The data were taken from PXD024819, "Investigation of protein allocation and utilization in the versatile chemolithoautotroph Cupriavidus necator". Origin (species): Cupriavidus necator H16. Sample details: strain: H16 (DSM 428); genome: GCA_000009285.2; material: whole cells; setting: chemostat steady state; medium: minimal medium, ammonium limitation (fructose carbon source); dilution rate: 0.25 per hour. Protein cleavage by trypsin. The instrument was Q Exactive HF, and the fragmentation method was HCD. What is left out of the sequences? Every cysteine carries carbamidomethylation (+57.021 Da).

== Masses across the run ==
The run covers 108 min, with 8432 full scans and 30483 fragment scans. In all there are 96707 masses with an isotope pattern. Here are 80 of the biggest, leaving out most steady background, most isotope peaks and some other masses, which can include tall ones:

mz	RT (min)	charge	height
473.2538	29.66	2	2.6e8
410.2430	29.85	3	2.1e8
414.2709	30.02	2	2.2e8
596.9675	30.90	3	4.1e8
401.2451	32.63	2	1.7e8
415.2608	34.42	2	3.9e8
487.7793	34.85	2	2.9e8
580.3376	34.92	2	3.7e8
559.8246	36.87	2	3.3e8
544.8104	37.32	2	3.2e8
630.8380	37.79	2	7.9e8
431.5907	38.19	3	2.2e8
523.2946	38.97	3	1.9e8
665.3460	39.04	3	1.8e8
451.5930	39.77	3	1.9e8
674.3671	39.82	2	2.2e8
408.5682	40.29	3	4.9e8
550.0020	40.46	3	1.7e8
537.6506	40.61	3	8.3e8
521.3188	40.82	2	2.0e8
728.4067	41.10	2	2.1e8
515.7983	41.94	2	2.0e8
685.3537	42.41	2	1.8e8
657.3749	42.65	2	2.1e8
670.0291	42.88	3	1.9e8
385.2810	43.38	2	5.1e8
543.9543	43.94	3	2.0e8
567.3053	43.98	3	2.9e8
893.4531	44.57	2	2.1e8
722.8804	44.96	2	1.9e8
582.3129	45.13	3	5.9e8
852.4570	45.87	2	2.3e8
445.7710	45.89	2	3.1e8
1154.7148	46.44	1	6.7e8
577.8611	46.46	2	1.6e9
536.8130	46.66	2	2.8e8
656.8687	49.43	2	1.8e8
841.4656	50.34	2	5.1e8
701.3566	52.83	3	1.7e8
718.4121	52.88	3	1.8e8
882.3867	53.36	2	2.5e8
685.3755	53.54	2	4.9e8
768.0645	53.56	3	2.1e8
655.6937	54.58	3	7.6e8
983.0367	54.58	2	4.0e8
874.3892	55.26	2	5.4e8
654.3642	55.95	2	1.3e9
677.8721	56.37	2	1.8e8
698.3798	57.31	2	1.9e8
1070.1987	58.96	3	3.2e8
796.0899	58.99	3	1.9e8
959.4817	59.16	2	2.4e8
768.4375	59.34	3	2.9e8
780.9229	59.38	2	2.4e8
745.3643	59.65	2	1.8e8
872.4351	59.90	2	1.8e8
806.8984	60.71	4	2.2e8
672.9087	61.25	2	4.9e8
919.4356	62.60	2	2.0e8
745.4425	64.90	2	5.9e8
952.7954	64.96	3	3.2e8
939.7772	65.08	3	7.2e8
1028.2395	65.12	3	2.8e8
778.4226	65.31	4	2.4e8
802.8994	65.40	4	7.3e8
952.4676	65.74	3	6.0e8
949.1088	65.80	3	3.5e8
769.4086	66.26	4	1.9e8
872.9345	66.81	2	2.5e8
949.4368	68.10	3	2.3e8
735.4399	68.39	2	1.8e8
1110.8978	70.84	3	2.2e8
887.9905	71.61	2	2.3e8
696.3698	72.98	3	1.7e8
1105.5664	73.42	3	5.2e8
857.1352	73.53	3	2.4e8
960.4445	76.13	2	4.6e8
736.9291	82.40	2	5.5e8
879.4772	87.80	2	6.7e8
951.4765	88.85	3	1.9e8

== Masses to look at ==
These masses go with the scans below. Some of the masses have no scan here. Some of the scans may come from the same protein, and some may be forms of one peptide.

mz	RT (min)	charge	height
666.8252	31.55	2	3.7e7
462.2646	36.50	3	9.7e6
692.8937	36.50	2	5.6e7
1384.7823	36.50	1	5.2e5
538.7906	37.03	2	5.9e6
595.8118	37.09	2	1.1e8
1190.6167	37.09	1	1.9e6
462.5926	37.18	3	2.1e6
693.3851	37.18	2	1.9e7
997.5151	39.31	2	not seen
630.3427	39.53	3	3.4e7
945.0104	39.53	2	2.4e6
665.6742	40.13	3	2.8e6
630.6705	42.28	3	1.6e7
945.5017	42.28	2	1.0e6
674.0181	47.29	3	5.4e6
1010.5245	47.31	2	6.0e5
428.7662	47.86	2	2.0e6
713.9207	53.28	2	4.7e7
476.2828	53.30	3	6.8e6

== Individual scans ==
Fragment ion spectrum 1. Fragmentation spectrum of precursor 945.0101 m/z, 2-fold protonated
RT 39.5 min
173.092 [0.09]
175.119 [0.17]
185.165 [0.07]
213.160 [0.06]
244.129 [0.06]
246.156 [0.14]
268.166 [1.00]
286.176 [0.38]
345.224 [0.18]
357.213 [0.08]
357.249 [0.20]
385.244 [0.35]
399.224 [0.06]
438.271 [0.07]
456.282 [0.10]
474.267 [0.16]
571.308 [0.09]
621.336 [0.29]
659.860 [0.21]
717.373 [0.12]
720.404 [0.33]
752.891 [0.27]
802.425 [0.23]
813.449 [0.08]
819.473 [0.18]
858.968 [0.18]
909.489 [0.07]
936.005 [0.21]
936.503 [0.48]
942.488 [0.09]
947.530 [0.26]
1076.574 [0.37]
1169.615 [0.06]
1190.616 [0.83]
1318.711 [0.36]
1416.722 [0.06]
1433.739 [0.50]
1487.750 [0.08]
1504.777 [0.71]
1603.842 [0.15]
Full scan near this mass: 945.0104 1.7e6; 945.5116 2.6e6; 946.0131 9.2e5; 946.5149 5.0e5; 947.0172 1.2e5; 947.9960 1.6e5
Top candidate: ATLVADKNEQVVFEVAR (prob. 0.99)
From: Large ribosomal subunit protein uL23 (rplW, Q0K621)
Assigned peaks: {"b3-H2O": 268.166, "y10": 1190.616, "y13": 1504.777, "y12": 1433.739, "parent-NH3++": 936.503, "b3": 286.176, "y9": 1076.574, "y11": 1318.711, "b4": 385.244, "y6": 720.404, "y5": 621.336, "y13++": 752.891, "y8": 947.530, "y14++": 802.425, "parent-H2O++": 936.005, "y11++": 659.860, "a4": 357.249, "y7": 819.473, "y15++": 858.968, "y3": 345.224, "y1": 175.119, "y4": 474.267, "y14": 1603.842, "y2": 246.156, "y12++": 717.373, "b5": 456.282, "b6": 571.308, "b2": 173.092, "b9": 942.488, "y13-NH3": 1487.750, "b8": 813.449, "b5-H2O": 438.271, "y16++": 909.489, "int LV-CO": 185.165, "int DK": 244.129, "y12-NH3": 1416.722, "int LV": 213.160, "int LVAD": 399.224, "b11": 1169.615}

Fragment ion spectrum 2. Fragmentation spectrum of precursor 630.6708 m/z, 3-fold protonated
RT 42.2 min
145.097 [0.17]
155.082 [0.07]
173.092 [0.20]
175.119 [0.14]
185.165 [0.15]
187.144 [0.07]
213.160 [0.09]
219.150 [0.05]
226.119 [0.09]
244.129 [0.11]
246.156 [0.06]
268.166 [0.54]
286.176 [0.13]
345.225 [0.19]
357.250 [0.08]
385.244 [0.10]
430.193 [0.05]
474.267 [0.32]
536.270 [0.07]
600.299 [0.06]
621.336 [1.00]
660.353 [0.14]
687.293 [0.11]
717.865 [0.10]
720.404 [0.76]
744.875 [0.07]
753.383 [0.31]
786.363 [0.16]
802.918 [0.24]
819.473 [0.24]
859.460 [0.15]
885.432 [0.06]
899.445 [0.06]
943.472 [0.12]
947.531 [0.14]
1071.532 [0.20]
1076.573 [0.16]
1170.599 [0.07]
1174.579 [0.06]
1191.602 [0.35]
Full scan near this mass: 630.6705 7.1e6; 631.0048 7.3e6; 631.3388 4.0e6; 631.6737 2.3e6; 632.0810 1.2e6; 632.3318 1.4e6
Relative to scan 1, this peptide measures about 0.98 Da heavier. Recurring here: scan 1's y2, y3, y4, y5, y6, y7, y8 and y9. Shifted by that mass, divided by the ion's charge: scan 1's b9 to 943.472, b11 to 1170.599, y10 to 1191.602, y11++ to 660.353, y12++ to 717.865.
Top candidate: ATLVADKN[Deamidated]EQVVFEVAR (prob. 0.98)
From: Large ribosomal subunit protein uL23 (rplW, Q0K621)
Assigned peaks: {"y5": 621.336, "y6": 720.404, "b3-H2O": 268.166, "y10": 1191.602, "y4": 474.267, "y13++": 753.383, "y14++": 802.918, "y7": 819.473, "b10": 1071.532, "b2": 173.092, "y3": 345.225, "a2": 145.097, "y9": 1076.573, "int LV-CO": 185.165, "y15++": 859.460, "y11++": 660.353, "y1": 175.119, "y8": 947.531, "b3": 286.176, "b9": 943.472, "int DK": 244.129, "y12++": 717.865, "b4": 385.244, "int LV": 213.160, "a4": 357.250, "b2-H2O": 155.082, "b11": 1170.599, "b10++": 536.270, "y13-NH3++": 744.875, "y10-NH3": 1174.579, "y2": 246.156, "int ADKN[Deamidated]": 430.193}

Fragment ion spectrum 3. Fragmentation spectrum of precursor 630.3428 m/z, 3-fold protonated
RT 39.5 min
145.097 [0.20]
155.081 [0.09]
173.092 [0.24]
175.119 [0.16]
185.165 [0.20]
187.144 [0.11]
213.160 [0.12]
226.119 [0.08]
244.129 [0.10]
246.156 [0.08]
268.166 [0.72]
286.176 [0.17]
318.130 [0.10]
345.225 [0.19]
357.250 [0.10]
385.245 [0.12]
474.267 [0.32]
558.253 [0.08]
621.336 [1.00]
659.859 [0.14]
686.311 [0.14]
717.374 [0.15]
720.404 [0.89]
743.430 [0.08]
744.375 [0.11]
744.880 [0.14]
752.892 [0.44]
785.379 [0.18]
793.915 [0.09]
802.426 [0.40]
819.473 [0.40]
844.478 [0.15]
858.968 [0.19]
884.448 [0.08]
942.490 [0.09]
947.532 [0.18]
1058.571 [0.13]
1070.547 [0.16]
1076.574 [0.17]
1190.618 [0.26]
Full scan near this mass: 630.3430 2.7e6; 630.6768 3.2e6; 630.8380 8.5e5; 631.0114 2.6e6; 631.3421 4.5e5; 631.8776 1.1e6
The same neutral mass as scan 1, at another charge and at about the same time. The peaks in common include scan 1's y8, y9, y10, y11++, y12++, y13++, y14++ and y15++.
Top candidate: ATLVADKNEQVVFEVAR (prob. 0.99)
From: Large ribosomal subunit protein uL23 (rplW, Q0K621)
Assigned peaks: {"y5": 621.336, "y6": 720.404, "b3-H2O": 268.166, "y13++": 752.892, "y14++": 802.426, "y7": 819.473, "y4": 474.267, "y10": 1190.618, "b2": 173.092, "int LV-CO": 185.165, "a2": 145.097, "y3": 345.225, "y15++": 858.968, "y8": 947.532, "b3": 286.176, "y9": 1076.574, "b10": 1070.547, "y1": 175.119, "y12++": 717.374, "y11++": 659.859, "y13-NH3++ M+1": 744.880, "y9-H2O": 1058.571, "int LV": 213.160, "b4": 385.245, "y13-NH3++": 744.375, "int DK": 244.129, "b2-H2O": 155.081, "b9": 942.490, "y14-NH3++": 793.915, "y2": 246.156}
Probably mixed in: TTDVTGSIELPK (2+), giving b3 318.130, y3 357.250, y7 743.430, y8 844.478

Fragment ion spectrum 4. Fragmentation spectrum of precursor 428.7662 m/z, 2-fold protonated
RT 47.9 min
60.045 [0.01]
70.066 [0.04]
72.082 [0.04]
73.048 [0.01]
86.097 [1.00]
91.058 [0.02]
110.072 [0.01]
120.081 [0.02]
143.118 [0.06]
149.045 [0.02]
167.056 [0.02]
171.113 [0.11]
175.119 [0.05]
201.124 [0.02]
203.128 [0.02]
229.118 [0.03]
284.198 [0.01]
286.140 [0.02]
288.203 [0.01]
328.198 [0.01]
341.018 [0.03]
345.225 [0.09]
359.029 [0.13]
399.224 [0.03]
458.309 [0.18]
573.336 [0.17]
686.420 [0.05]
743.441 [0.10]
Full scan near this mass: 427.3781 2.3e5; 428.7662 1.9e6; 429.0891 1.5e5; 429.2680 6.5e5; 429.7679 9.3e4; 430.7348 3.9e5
Top candidate: LGLDLGLR (prob. 0.99)
From: Aldehyde reductase, related to diketogulonate reductase (H16_A3186, Q0K6W0)
Assigned peaks: {"imm. L/I": 86.097, "y4": 458.309, "y5": 573.336, "b2": 171.113, "y7": 743.441, "y3": 345.225, "a2": 143.118, "y1": 175.119, "y6": 686.420, "int LD": 229.118, "b4": 399.224, "int GLD": 286.140, "int LD-CO": 201.124, "b3": 284.198, "y3-NH3": 328.198, "y2": 288.203}

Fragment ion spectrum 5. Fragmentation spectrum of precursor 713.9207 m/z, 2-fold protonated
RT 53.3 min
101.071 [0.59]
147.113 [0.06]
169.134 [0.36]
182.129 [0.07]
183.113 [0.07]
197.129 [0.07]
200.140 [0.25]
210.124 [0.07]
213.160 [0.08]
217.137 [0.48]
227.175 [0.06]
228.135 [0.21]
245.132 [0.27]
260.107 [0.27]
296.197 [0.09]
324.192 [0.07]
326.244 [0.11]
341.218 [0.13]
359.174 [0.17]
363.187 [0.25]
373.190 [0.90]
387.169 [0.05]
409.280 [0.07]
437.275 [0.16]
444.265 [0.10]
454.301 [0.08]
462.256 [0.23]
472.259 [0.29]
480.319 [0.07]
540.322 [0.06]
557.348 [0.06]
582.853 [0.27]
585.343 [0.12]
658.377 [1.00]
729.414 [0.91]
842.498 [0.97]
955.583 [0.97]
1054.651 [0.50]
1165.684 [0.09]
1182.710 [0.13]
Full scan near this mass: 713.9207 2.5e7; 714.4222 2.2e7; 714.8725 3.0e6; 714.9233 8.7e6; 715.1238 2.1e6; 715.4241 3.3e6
Top candidate: LMQVLLAPVVSEK (prob. 0.99)
From: Large ribosomal subunit protein uL23 (rplW, Q0K621)
Assigned peaks: {"y6": 658.377, "y9": 955.583, "y8": 842.498, "y7": 729.414, "b3": 373.190, "imm. Q": 101.071, "y10": 1054.651, "a2": 217.137, "int PV-CO": 169.134, "b4": 472.259, "b2": 245.132, "int MQ": 260.107, "y11-H2O++": 582.853, "y3": 363.187, "int QV-CO": 200.140, "y4": 462.256, "int QV": 228.135, "int MQV": 359.174, "y11": 1182.710, "int QVL": 341.218, "b5": 585.343, "int VLL": 326.244, "a4": 444.265, "int PVV": 296.197, "y11-NH3": 1165.684, "int VL": 213.160, "int QVLL": 454.301, "int PV": 197.129, "a5": 557.348, "y1": 147.113, "int LL": 227.175}

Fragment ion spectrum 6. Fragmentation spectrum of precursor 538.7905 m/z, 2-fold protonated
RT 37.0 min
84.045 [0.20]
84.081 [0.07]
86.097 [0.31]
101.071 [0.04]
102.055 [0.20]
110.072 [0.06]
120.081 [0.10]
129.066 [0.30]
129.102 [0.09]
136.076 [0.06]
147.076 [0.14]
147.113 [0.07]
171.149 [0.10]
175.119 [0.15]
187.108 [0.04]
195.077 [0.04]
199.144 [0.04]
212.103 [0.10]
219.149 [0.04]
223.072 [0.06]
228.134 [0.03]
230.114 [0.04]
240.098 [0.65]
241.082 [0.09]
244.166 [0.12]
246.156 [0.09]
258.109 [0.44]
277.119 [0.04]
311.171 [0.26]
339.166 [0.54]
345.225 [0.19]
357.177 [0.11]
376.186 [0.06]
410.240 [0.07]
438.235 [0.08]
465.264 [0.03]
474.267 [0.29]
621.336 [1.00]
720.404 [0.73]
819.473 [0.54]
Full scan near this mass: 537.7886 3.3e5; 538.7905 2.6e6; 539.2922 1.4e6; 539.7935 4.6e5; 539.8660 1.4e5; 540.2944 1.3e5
Compared with scan 1, the neutral mass is about 812.44 Da lighter. Recurring here: that scan's y1, y2, y3, y4, y5, y6 and y7. Shifted by that mass: that scan's b11 to 357.177 (b3 here).
Top candidate: EQVVFEVAR (prob. 0.99)
From: Large ribosomal subunit protein uL23 (rplW, Q0K621)
Assigned peaks: {"y5": 621.336, "y6": 720.404, "b2-H2O": 240.098, "y7": 819.473, "b3-H2O": 339.166, "b2": 258.109, "y4": 474.267, "y5++": 311.171, "a1": 102.055, "imm. E-H2O": 84.045, "y3": 345.225, "y1": 175.119, "b3": 357.177, "imm. F": 120.081, "int VV-CO": 171.149, "b2-NH3": 241.082, "y2": 246.156, "b4-H2O": 438.235, "y7++": 410.240, "int VFE": 376.186, "int VV": 199.144, "int FE": 277.119, "a2": 230.114, "imm. Q": 101.071, "y8-H2O++": 465.264, "int QV": 228.134}

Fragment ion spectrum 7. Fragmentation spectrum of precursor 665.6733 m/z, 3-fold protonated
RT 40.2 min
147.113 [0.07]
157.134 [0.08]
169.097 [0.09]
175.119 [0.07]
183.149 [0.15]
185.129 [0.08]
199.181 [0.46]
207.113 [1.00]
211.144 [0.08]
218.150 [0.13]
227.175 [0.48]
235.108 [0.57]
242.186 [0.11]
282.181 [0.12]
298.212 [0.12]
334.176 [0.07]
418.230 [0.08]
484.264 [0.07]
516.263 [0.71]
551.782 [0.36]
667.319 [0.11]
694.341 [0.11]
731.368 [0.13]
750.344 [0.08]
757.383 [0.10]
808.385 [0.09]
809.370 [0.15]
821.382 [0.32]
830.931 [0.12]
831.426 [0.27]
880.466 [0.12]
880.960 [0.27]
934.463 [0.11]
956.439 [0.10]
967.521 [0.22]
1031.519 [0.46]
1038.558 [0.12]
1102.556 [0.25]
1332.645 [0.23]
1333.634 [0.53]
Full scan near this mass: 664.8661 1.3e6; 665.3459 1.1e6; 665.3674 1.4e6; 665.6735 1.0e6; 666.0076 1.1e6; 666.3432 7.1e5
Top candidate: AYVSLKPGQEIN[Deamidated]FEAEAK (prob. 0.95)
From: Large ribosomal subunit protein uL23 (rplW, Q0K621)
Assigned peaks: {"a2": 207.113, "b2": 235.108, "y12": 1333.634, "y16++": 880.960, "y15++": 831.426, "y7": 809.370, "y2": 218.150, "y13++": 731.368, "y12++": 667.319, "y6": 694.341, "y4": 418.230, "y1": 147.113, "b3": 334.176}

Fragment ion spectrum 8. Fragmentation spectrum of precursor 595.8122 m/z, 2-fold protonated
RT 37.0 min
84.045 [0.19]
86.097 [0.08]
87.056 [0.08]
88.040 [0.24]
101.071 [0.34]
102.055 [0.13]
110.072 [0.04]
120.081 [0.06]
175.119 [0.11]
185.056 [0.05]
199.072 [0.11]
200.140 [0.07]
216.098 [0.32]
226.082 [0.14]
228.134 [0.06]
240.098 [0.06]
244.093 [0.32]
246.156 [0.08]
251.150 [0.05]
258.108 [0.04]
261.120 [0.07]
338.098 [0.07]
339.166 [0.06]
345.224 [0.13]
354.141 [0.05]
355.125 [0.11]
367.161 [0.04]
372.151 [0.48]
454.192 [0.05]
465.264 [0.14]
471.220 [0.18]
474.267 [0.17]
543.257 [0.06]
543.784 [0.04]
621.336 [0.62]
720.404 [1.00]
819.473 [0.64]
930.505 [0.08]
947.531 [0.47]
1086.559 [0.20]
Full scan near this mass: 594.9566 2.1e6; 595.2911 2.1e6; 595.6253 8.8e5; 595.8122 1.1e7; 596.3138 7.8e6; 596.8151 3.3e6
Against scan 6, this peptide measures about 114.04 Da heavier. Recurring here: scan 6's y1, y2, y3, y4, y5, y6 and y7. Shifted by that mass: scan 6's b2 to 372.151 (b3 here), b3 to 471.220 (b4 here).
Top candidate: NEQVVFEVAR (prob. 0.99)
From: Large ribosomal subunit protein uL23 (rplW, Q0K621)
Assigned peaks: {"y6": 720.404, "y7": 819.473, "y5": 621.336, "b3": 372.151, "y8": 947.531, "imm. Q": 101.071, "b2": 244.093, "a2": 216.098, "imm. E-H2O": 84.045, "b4": 471.220, "y4": 474.267, "b2-H2O": 226.082, "y8-H2O++": 465.264, "imm. E": 102.055, "y3": 345.224, "b3-NH3": 355.125, "y1": 175.119, "y8-NH3": 930.505, "a1": 87.056, "y2": 246.156, "int QV-CO": 200.140, "int EQ-H2O": 240.098, "int QV": 228.134, "imm. F": 120.081, "b3-H2O": 354.141, "b4-NH3": 454.192, "int EQ": 258.108}

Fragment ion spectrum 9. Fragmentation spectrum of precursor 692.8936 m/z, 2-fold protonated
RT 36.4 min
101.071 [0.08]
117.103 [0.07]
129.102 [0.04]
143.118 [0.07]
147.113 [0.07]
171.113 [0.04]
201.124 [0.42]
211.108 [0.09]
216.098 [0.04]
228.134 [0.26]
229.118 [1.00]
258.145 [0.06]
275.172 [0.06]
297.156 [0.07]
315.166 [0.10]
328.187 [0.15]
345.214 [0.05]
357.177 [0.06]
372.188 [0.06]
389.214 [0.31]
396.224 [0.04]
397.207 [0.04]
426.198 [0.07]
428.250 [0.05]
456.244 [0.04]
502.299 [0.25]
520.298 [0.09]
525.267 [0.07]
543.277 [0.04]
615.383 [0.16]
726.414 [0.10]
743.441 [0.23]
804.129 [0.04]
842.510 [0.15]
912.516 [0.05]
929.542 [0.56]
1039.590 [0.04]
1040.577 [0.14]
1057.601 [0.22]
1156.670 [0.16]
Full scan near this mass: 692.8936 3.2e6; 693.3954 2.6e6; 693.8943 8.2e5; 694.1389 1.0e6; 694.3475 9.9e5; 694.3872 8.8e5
Top candidate: VEVQSVQILNQK (prob. 0.99)
From: Large ribosomal subunit protein uL23 (rplW, Q0K621)
Assigned peaks: {"b2": 229.118, "y8": 929.542, "a2": 201.124, "y3": 389.214, "int VQ": 228.134, "y4": 502.299, "y6": 743.441, "y9": 1057.601, "y10": 1156.670, "y5": 615.383, "b3": 328.187, "y7": 842.510, "y9-NH3": 1040.577, "int VQS": 315.166, "y6-NH3": 726.414, "y9-H2O++": 520.298, "b2-H2O": 211.108, "imm. Q": 101.071, "int VQS-H2O": 297.156, "y1": 147.113, "b5-H2O": 525.267, "y3-NH3": 372.188, "y2": 275.172, "y2-NH3": 258.145, "int EVQ": 357.177, "a4": 428.250, "y8-NH3": 912.516, "int QS": 216.098, "y1-H2O": 129.102, "b5": 543.277, "b4": 456.244, "y9-H2O": 1039.590}

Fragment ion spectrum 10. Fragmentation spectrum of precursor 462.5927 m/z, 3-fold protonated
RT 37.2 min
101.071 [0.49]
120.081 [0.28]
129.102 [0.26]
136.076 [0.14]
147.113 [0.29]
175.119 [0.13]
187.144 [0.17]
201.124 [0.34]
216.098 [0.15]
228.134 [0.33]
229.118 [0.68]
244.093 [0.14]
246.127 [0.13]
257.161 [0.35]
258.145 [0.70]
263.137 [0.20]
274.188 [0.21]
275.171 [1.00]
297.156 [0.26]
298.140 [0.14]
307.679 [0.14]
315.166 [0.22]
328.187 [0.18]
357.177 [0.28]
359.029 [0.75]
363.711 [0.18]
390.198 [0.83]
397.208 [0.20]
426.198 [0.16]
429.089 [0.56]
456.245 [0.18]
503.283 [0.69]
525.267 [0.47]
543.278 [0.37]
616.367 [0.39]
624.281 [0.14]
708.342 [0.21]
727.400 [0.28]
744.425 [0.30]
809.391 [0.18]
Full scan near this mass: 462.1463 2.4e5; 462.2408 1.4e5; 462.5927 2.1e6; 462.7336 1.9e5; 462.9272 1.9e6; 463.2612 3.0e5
Against scan 9, the neutral mass is about 0.98 Da heavier. Recurring here: scan 9's b2, b3, b4, b5, y1 and y2. Shifted by that mass: that scan's y3 to 390.198, y4 to 503.283, y5 to 616.367, y6 to 744.425.
Top candidate: VEVQSVQILN[Deamidated]QK (prob. 0.99)
From: Large ribosomal subunit protein uL23 (rplW, Q0K621)
Assigned peaks: {"y2": 275.171, "y3": 390.198, "y2-NH3": 258.145, "y4": 503.283, "b2": 229.118, "imm. Q": 101.071, "b5-H2O": 525.267, "y5": 616.367, "b5": 543.278, "y2-H2O": 257.161, "a2": 201.124, "int VQ": 228.134, "y6": 744.425, "y1": 147.113, "int EVQ": 357.177, "y6-NH3": 727.400, "y1-H2O": 129.102, "int VQS-H2O": 297.156, "int VQS": 315.166, "b3": 328.187, "b4": 456.245, "int QS": 216.098, "int N[Deamidated]Q": 244.093}

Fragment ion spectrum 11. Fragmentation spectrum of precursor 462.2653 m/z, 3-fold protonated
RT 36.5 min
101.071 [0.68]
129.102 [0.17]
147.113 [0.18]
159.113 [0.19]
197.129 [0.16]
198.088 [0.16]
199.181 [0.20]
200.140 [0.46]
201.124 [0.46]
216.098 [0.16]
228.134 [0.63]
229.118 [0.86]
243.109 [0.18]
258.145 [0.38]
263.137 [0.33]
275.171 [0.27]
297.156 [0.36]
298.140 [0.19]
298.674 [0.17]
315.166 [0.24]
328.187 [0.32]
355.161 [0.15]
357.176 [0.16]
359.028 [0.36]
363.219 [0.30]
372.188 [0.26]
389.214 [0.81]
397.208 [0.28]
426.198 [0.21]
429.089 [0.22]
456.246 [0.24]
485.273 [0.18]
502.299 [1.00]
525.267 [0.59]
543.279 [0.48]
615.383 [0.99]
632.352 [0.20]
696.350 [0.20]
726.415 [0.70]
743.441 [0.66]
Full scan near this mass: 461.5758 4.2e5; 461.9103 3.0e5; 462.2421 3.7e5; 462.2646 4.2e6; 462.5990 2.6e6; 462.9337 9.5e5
Same neutral mass as scan 9, in a different charge state and at about the same time. The peaks in common include scan 9's b4, b5, y1, y2, y3, y4, y5 and y6.
Top candidate: VEVQSVQILNQK (prob. 0.99)
From: Large ribosomal subunit protein uL23 (rplW, Q0K621)
Assigned peaks: {"y4": 502.299, "y5": 615.383, "b2": 229.118, "y3": 389.214, "y6-NH3": 726.415, "imm. Q": 101.071, "y6": 743.441, "int VQ": 228.134, "b5-H2O": 525.267, "b5": 543.279, "a2": 201.124, "int VQ-CO": 200.140, "y2-NH3": 258.145, "int VQS-H2O": 297.156, "b3": 328.187, "y2": 275.171, "y3-NH3": 372.188, "int VQS": 315.166, "b4": 456.246, "y4-NH3": 485.273, "int NQ": 243.109, "y1": 147.113, "y1-H2O": 129.102, "int QS": 216.098, "int QS-H2O": 198.088, "int EVQ": 357.176}

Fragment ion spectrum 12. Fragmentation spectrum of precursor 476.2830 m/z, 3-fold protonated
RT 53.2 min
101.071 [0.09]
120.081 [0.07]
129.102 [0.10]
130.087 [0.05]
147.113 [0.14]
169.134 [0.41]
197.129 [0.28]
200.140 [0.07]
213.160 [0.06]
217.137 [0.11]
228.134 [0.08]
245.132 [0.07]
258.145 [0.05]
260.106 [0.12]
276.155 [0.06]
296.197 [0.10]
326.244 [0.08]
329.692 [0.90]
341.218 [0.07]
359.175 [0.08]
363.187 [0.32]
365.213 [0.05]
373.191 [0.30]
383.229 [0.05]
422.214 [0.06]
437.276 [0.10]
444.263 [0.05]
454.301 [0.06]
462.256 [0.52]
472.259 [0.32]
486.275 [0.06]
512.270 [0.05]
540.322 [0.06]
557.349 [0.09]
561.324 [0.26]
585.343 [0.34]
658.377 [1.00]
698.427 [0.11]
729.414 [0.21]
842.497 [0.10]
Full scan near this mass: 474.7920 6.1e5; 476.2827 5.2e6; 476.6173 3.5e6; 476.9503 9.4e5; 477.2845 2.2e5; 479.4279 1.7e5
Same neutral mass as scan 5, in a different charge state and at about the same time. The peaks in common include that scan's b4, b5, y1, y3, y4, y6, y7 and y8.
Top candidate: LMQVLLAPVVSEK (prob. 0.99)
From: Large ribosomal subunit protein uL23 (rplW, Q0K621)
Assigned peaks: {"y6": 658.377, "y6++": 329.692, "y4": 462.256, "int PV-CO": 169.134, "b5": 585.343, "b4": 472.259, "y3": 363.187, "b3": 373.191, "int PV": 197.129, "y5": 561.324, "y7": 729.414, "y1": 147.113, "int MQ": 260.106, "a2": 217.137, "b6": 698.427, "int PVV": 296.197, "y8": 842.497, "y1-H2O": 129.102, "a5": 557.349, "imm. Q": 101.071, "int MQV": 359.175, "int VLL": 326.244, "int QV": 228.134, "b2": 245.132, "int QV-CO": 200.140, "int QVL": 341.218, "y2": 276.155, "int VL": 213.160, "int QVLL": 454.301, "int PVVS": 383.229, "int PVVSE": 512.270, "y1-NH3": 130.087, "y2-H2O": 258.145, "y7++": 365.213, "a4": 444.263}

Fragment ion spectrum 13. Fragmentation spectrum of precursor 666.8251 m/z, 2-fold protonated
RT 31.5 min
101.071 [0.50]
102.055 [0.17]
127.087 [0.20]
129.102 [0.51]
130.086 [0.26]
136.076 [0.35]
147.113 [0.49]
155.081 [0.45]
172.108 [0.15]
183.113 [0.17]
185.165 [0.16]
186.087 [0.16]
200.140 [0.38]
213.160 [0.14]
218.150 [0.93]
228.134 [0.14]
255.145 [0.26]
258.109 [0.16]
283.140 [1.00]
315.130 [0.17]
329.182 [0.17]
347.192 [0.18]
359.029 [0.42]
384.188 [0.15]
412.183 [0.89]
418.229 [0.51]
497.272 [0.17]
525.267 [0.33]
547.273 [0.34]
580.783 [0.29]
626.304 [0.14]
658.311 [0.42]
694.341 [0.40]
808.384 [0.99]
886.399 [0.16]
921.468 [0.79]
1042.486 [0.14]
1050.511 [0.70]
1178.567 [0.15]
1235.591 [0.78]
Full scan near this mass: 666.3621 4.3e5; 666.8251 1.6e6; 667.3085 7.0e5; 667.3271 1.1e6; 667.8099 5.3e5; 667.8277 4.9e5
Against scan 7, the neutral mass is about 662.36 Da lighter. The peaks in common include that scan's y1, y2, y4 and y6.
Top candidate: PGQEINFEAEAK (prob. 0.99)
From: Large ribosomal subunit protein uL23 (rplW, Q0K621)
Assigned peaks: {"b3": 283.140, "y7": 808.384, "y2": 218.150, "b4": 412.183, "y8": 921.468, "y11": 1235.591, "y9": 1050.511, "y4": 418.229, "y1-H2O": 129.102, "imm. Q": 101.071, "y1": 147.113, "b2": 155.081, "parent-NH3++": 658.311, "y6": 694.341, "y2-H2O": 200.140, "y5": 547.273, "b5": 525.267, "y10-H2O++": 580.783, "y1-NH3": 130.086, "a3": 255.145, "a2": 127.087, "y3": 347.192, "y3-H2O": 329.182, "imm. E": 102.055, "a5": 497.272, "int GQE": 315.130, "int QE": 258.109, "int GQ": 186.087, "a4": 384.188, "y10": 1178.567, "int IN": 228.134}

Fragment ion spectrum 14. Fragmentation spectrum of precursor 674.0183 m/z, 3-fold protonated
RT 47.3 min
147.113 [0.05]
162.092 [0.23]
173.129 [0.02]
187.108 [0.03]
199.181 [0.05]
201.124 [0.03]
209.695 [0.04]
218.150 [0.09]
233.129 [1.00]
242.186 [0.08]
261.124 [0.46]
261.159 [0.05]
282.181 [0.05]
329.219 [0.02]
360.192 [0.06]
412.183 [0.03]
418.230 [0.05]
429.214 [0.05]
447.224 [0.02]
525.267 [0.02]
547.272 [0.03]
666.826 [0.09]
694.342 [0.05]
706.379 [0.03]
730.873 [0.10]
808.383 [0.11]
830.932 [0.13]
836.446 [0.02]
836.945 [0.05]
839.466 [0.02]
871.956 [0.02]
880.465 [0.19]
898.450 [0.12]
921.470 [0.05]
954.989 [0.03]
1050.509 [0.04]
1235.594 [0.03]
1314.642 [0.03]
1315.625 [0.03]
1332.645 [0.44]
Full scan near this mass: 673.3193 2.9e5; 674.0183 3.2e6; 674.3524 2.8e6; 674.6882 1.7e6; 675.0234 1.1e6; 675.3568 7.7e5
Against scan 7, the neutral mass is about 25.03 Da heavier. The peaks in common include scan 7's y1, y2, y4 and y6.
Top candidate: [Delta:H(2)C(2)]-AYVSLKPGQEINFEAEAK (prob. 0.85)
From: Large ribosomal subunit protein uL23 (rplW, Q0K621)
Assigned peaks: {"a2": 233.129, "b2": 261.124, "y12": 1332.645, "y16++": 880.465, "y15++": 830.932, "y7": 808.383, "y13++": 730.873, "y2": 218.150, "y12++": 666.826, "int LK": 242.186, "b3": 360.192, "y1": 147.113, "y6": 694.342, "y8": 921.470, "b4-H2O": 429.214, "y4": 418.230, "y9": 1050.509, "y12-NH3": 1315.625, "y5": 547.272, "int PGQE": 412.183, "y11": 1235.594, "int VS": 187.108, "y12-H2O": 1314.642, "y2-NH3": 201.124, "int SLK": 329.219, "b4": 447.224, "y16-NH3++": 871.956, "int PGQEI": 525.267}

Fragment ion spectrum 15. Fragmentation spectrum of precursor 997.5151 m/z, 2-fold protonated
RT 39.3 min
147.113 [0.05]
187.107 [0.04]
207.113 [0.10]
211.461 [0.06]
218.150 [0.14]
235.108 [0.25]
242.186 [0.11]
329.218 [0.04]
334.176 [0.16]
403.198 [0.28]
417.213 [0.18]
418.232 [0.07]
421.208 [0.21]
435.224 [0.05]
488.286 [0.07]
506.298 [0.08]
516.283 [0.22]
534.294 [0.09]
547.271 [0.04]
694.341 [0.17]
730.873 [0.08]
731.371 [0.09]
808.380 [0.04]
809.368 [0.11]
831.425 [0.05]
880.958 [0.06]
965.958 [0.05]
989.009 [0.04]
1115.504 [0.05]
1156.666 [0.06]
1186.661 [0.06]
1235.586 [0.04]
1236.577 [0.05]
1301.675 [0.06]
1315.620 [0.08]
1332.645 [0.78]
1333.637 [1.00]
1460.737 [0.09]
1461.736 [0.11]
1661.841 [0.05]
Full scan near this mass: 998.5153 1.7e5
Against scan 7, the neutral mass is about 0.98 Da lighter. The peaks in common include scan 7's b2, b3, y1, y2, y4 and y6. Moved by the same mass, divided by the ion's charge: scan 7's y7 to 808.380, y12 to 1332.645, y13++ to 730.873.
Top candidate: AYVSLKPGQEINFEAEAK (prob. 0.99)
From: Large ribosomal subunit protein uL23 (rplW, Q0K621)
Assigned peaks: {"y12 M+1": 1333.637, "y12": 1332.645, "b4-H2O": 403.198, "b2": 235.108, "b5-H2O": 516.283, "b4": 421.208, "y6": 694.341, "b3": 334.176, "y2": 218.150, "y13 M+1": 1461.736, "int LK": 242.186, "a2": 207.113, "y13": 1460.737, "b5": 534.294, "y13++ M+1": 731.371, "y12-NH3": 1315.620, "a5": 506.298, "y13++": 730.873, "y4": 418.232, "y1": 147.113, "y7": 808.380, "int VS": 187.107, "int SLK": 329.218, "y5": 547.271, "y11": 1235.586, "parent-NH3++": 989.009}

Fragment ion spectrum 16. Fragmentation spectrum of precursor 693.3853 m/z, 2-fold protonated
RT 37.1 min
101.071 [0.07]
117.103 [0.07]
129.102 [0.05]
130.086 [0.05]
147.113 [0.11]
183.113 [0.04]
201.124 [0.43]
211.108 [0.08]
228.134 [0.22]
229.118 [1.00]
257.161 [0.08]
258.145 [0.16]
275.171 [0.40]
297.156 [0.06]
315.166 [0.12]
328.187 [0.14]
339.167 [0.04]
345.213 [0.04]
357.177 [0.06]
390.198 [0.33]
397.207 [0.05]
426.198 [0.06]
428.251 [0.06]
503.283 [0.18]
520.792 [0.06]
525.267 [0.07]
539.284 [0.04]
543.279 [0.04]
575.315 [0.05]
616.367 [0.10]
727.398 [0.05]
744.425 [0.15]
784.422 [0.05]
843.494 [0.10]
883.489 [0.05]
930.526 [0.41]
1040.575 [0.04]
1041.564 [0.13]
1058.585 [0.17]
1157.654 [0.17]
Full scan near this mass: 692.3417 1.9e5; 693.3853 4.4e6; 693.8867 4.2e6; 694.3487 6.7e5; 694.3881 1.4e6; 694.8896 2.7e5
The same neutral mass as scan 10, in a different charge state and at about the same time. Shared peaks include scan 10's b3, b5, y1, y2, y3, y4, y5 and y6.
Top candidate: VEVQSVQILN[Deamidated]QK (prob. 0.99)
From: Large ribosomal subunit protein uL23 (rplW, Q0K621)
Assigned peaks: {"b2": 229.118, "a2": 201.124, "y8": 930.526, "y2": 275.171, "y3": 390.198, "int VQ": 228.134, "y4": 503.283, "y10": 1157.654, "y9": 1058.585, "y2-NH3": 258.145, "y6": 744.425, "b3": 328.187, "y9-NH3": 1041.564, "int VQS": 315.166, "y1": 147.113, "y7": 843.494, "y5": 616.367, "y2-H2O": 257.161, "b2-H2O": 211.108, "b5-H2O": 525.267, "imm. Q": 101.071, "int EVQ": 357.177, "y9-H2O++": 520.792, "int VQS-H2O": 297.156, "int SVQI": 428.251, "b8": 883.489, "y6-NH3": 727.398, "y1-NH3": 130.086, "y1-H2O": 129.102, "int EVQ-H2O": 339.167, "y9-H2O": 1040.575, "b5": 543.279}

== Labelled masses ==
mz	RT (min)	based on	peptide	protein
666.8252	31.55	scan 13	PGQEINFEAEAK	rplW
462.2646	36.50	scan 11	VEVQSVQILNQK	rplW
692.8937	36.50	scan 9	VEVQSVQILNQK	rplW
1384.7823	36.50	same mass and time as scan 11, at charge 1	VEVQSVQILNQK	rplW
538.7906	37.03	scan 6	EQVVFEVAR	rplW
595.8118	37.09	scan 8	NEQVVFEVAR	rplW
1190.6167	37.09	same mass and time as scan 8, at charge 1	NEQVVFEVAR	rplW
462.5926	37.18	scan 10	VEVQSVQILN[Deamidated]QK	rplW
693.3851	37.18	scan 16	VEVQSVQILN[Deamidated]QK	rplW
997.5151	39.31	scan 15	AYVSLKPGQEINFEAEAK	rplW
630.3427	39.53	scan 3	ATLVADKNEQVVFEVAR	rplW
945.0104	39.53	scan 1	ATLVADKNEQVVFEVAR	rplW
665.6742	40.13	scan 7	AYVSLKPGQEIN[Deamidated]FEAEAK	rplW
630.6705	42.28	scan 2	ATLVADKN[Deamidated]EQVVFEVAR	rplW
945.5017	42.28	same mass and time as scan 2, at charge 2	ATLVADKN[Deamidated]EQVVFEVAR	rplW
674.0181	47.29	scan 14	[Delta:H(2)C(2)]-AYVSLKPGQEINFEAEAK	rplW
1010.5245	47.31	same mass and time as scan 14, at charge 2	[Delta:H(2)C(2)]-AYVSLKPGQEINFEAEAK	rplW
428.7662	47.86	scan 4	LGLDLGLR	Aldehyde reductase, related to diketogulonate reductase (Q0K6W0)
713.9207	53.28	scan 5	LMQVLLAPVVSEK	rplW
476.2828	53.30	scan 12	LMQVLLAPVVSEK	rplW

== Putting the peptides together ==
- Scans 1, 2, 3, 5, 6, 7, 8, 9, 10, 11, 12, 13, 14, 15 and 16: 7 peptides of Large ribosomal subunit protein uL23 (rplW, Q0K621). These scans cover residues 11-40, 57-68 and 87-104 of its 104 residues.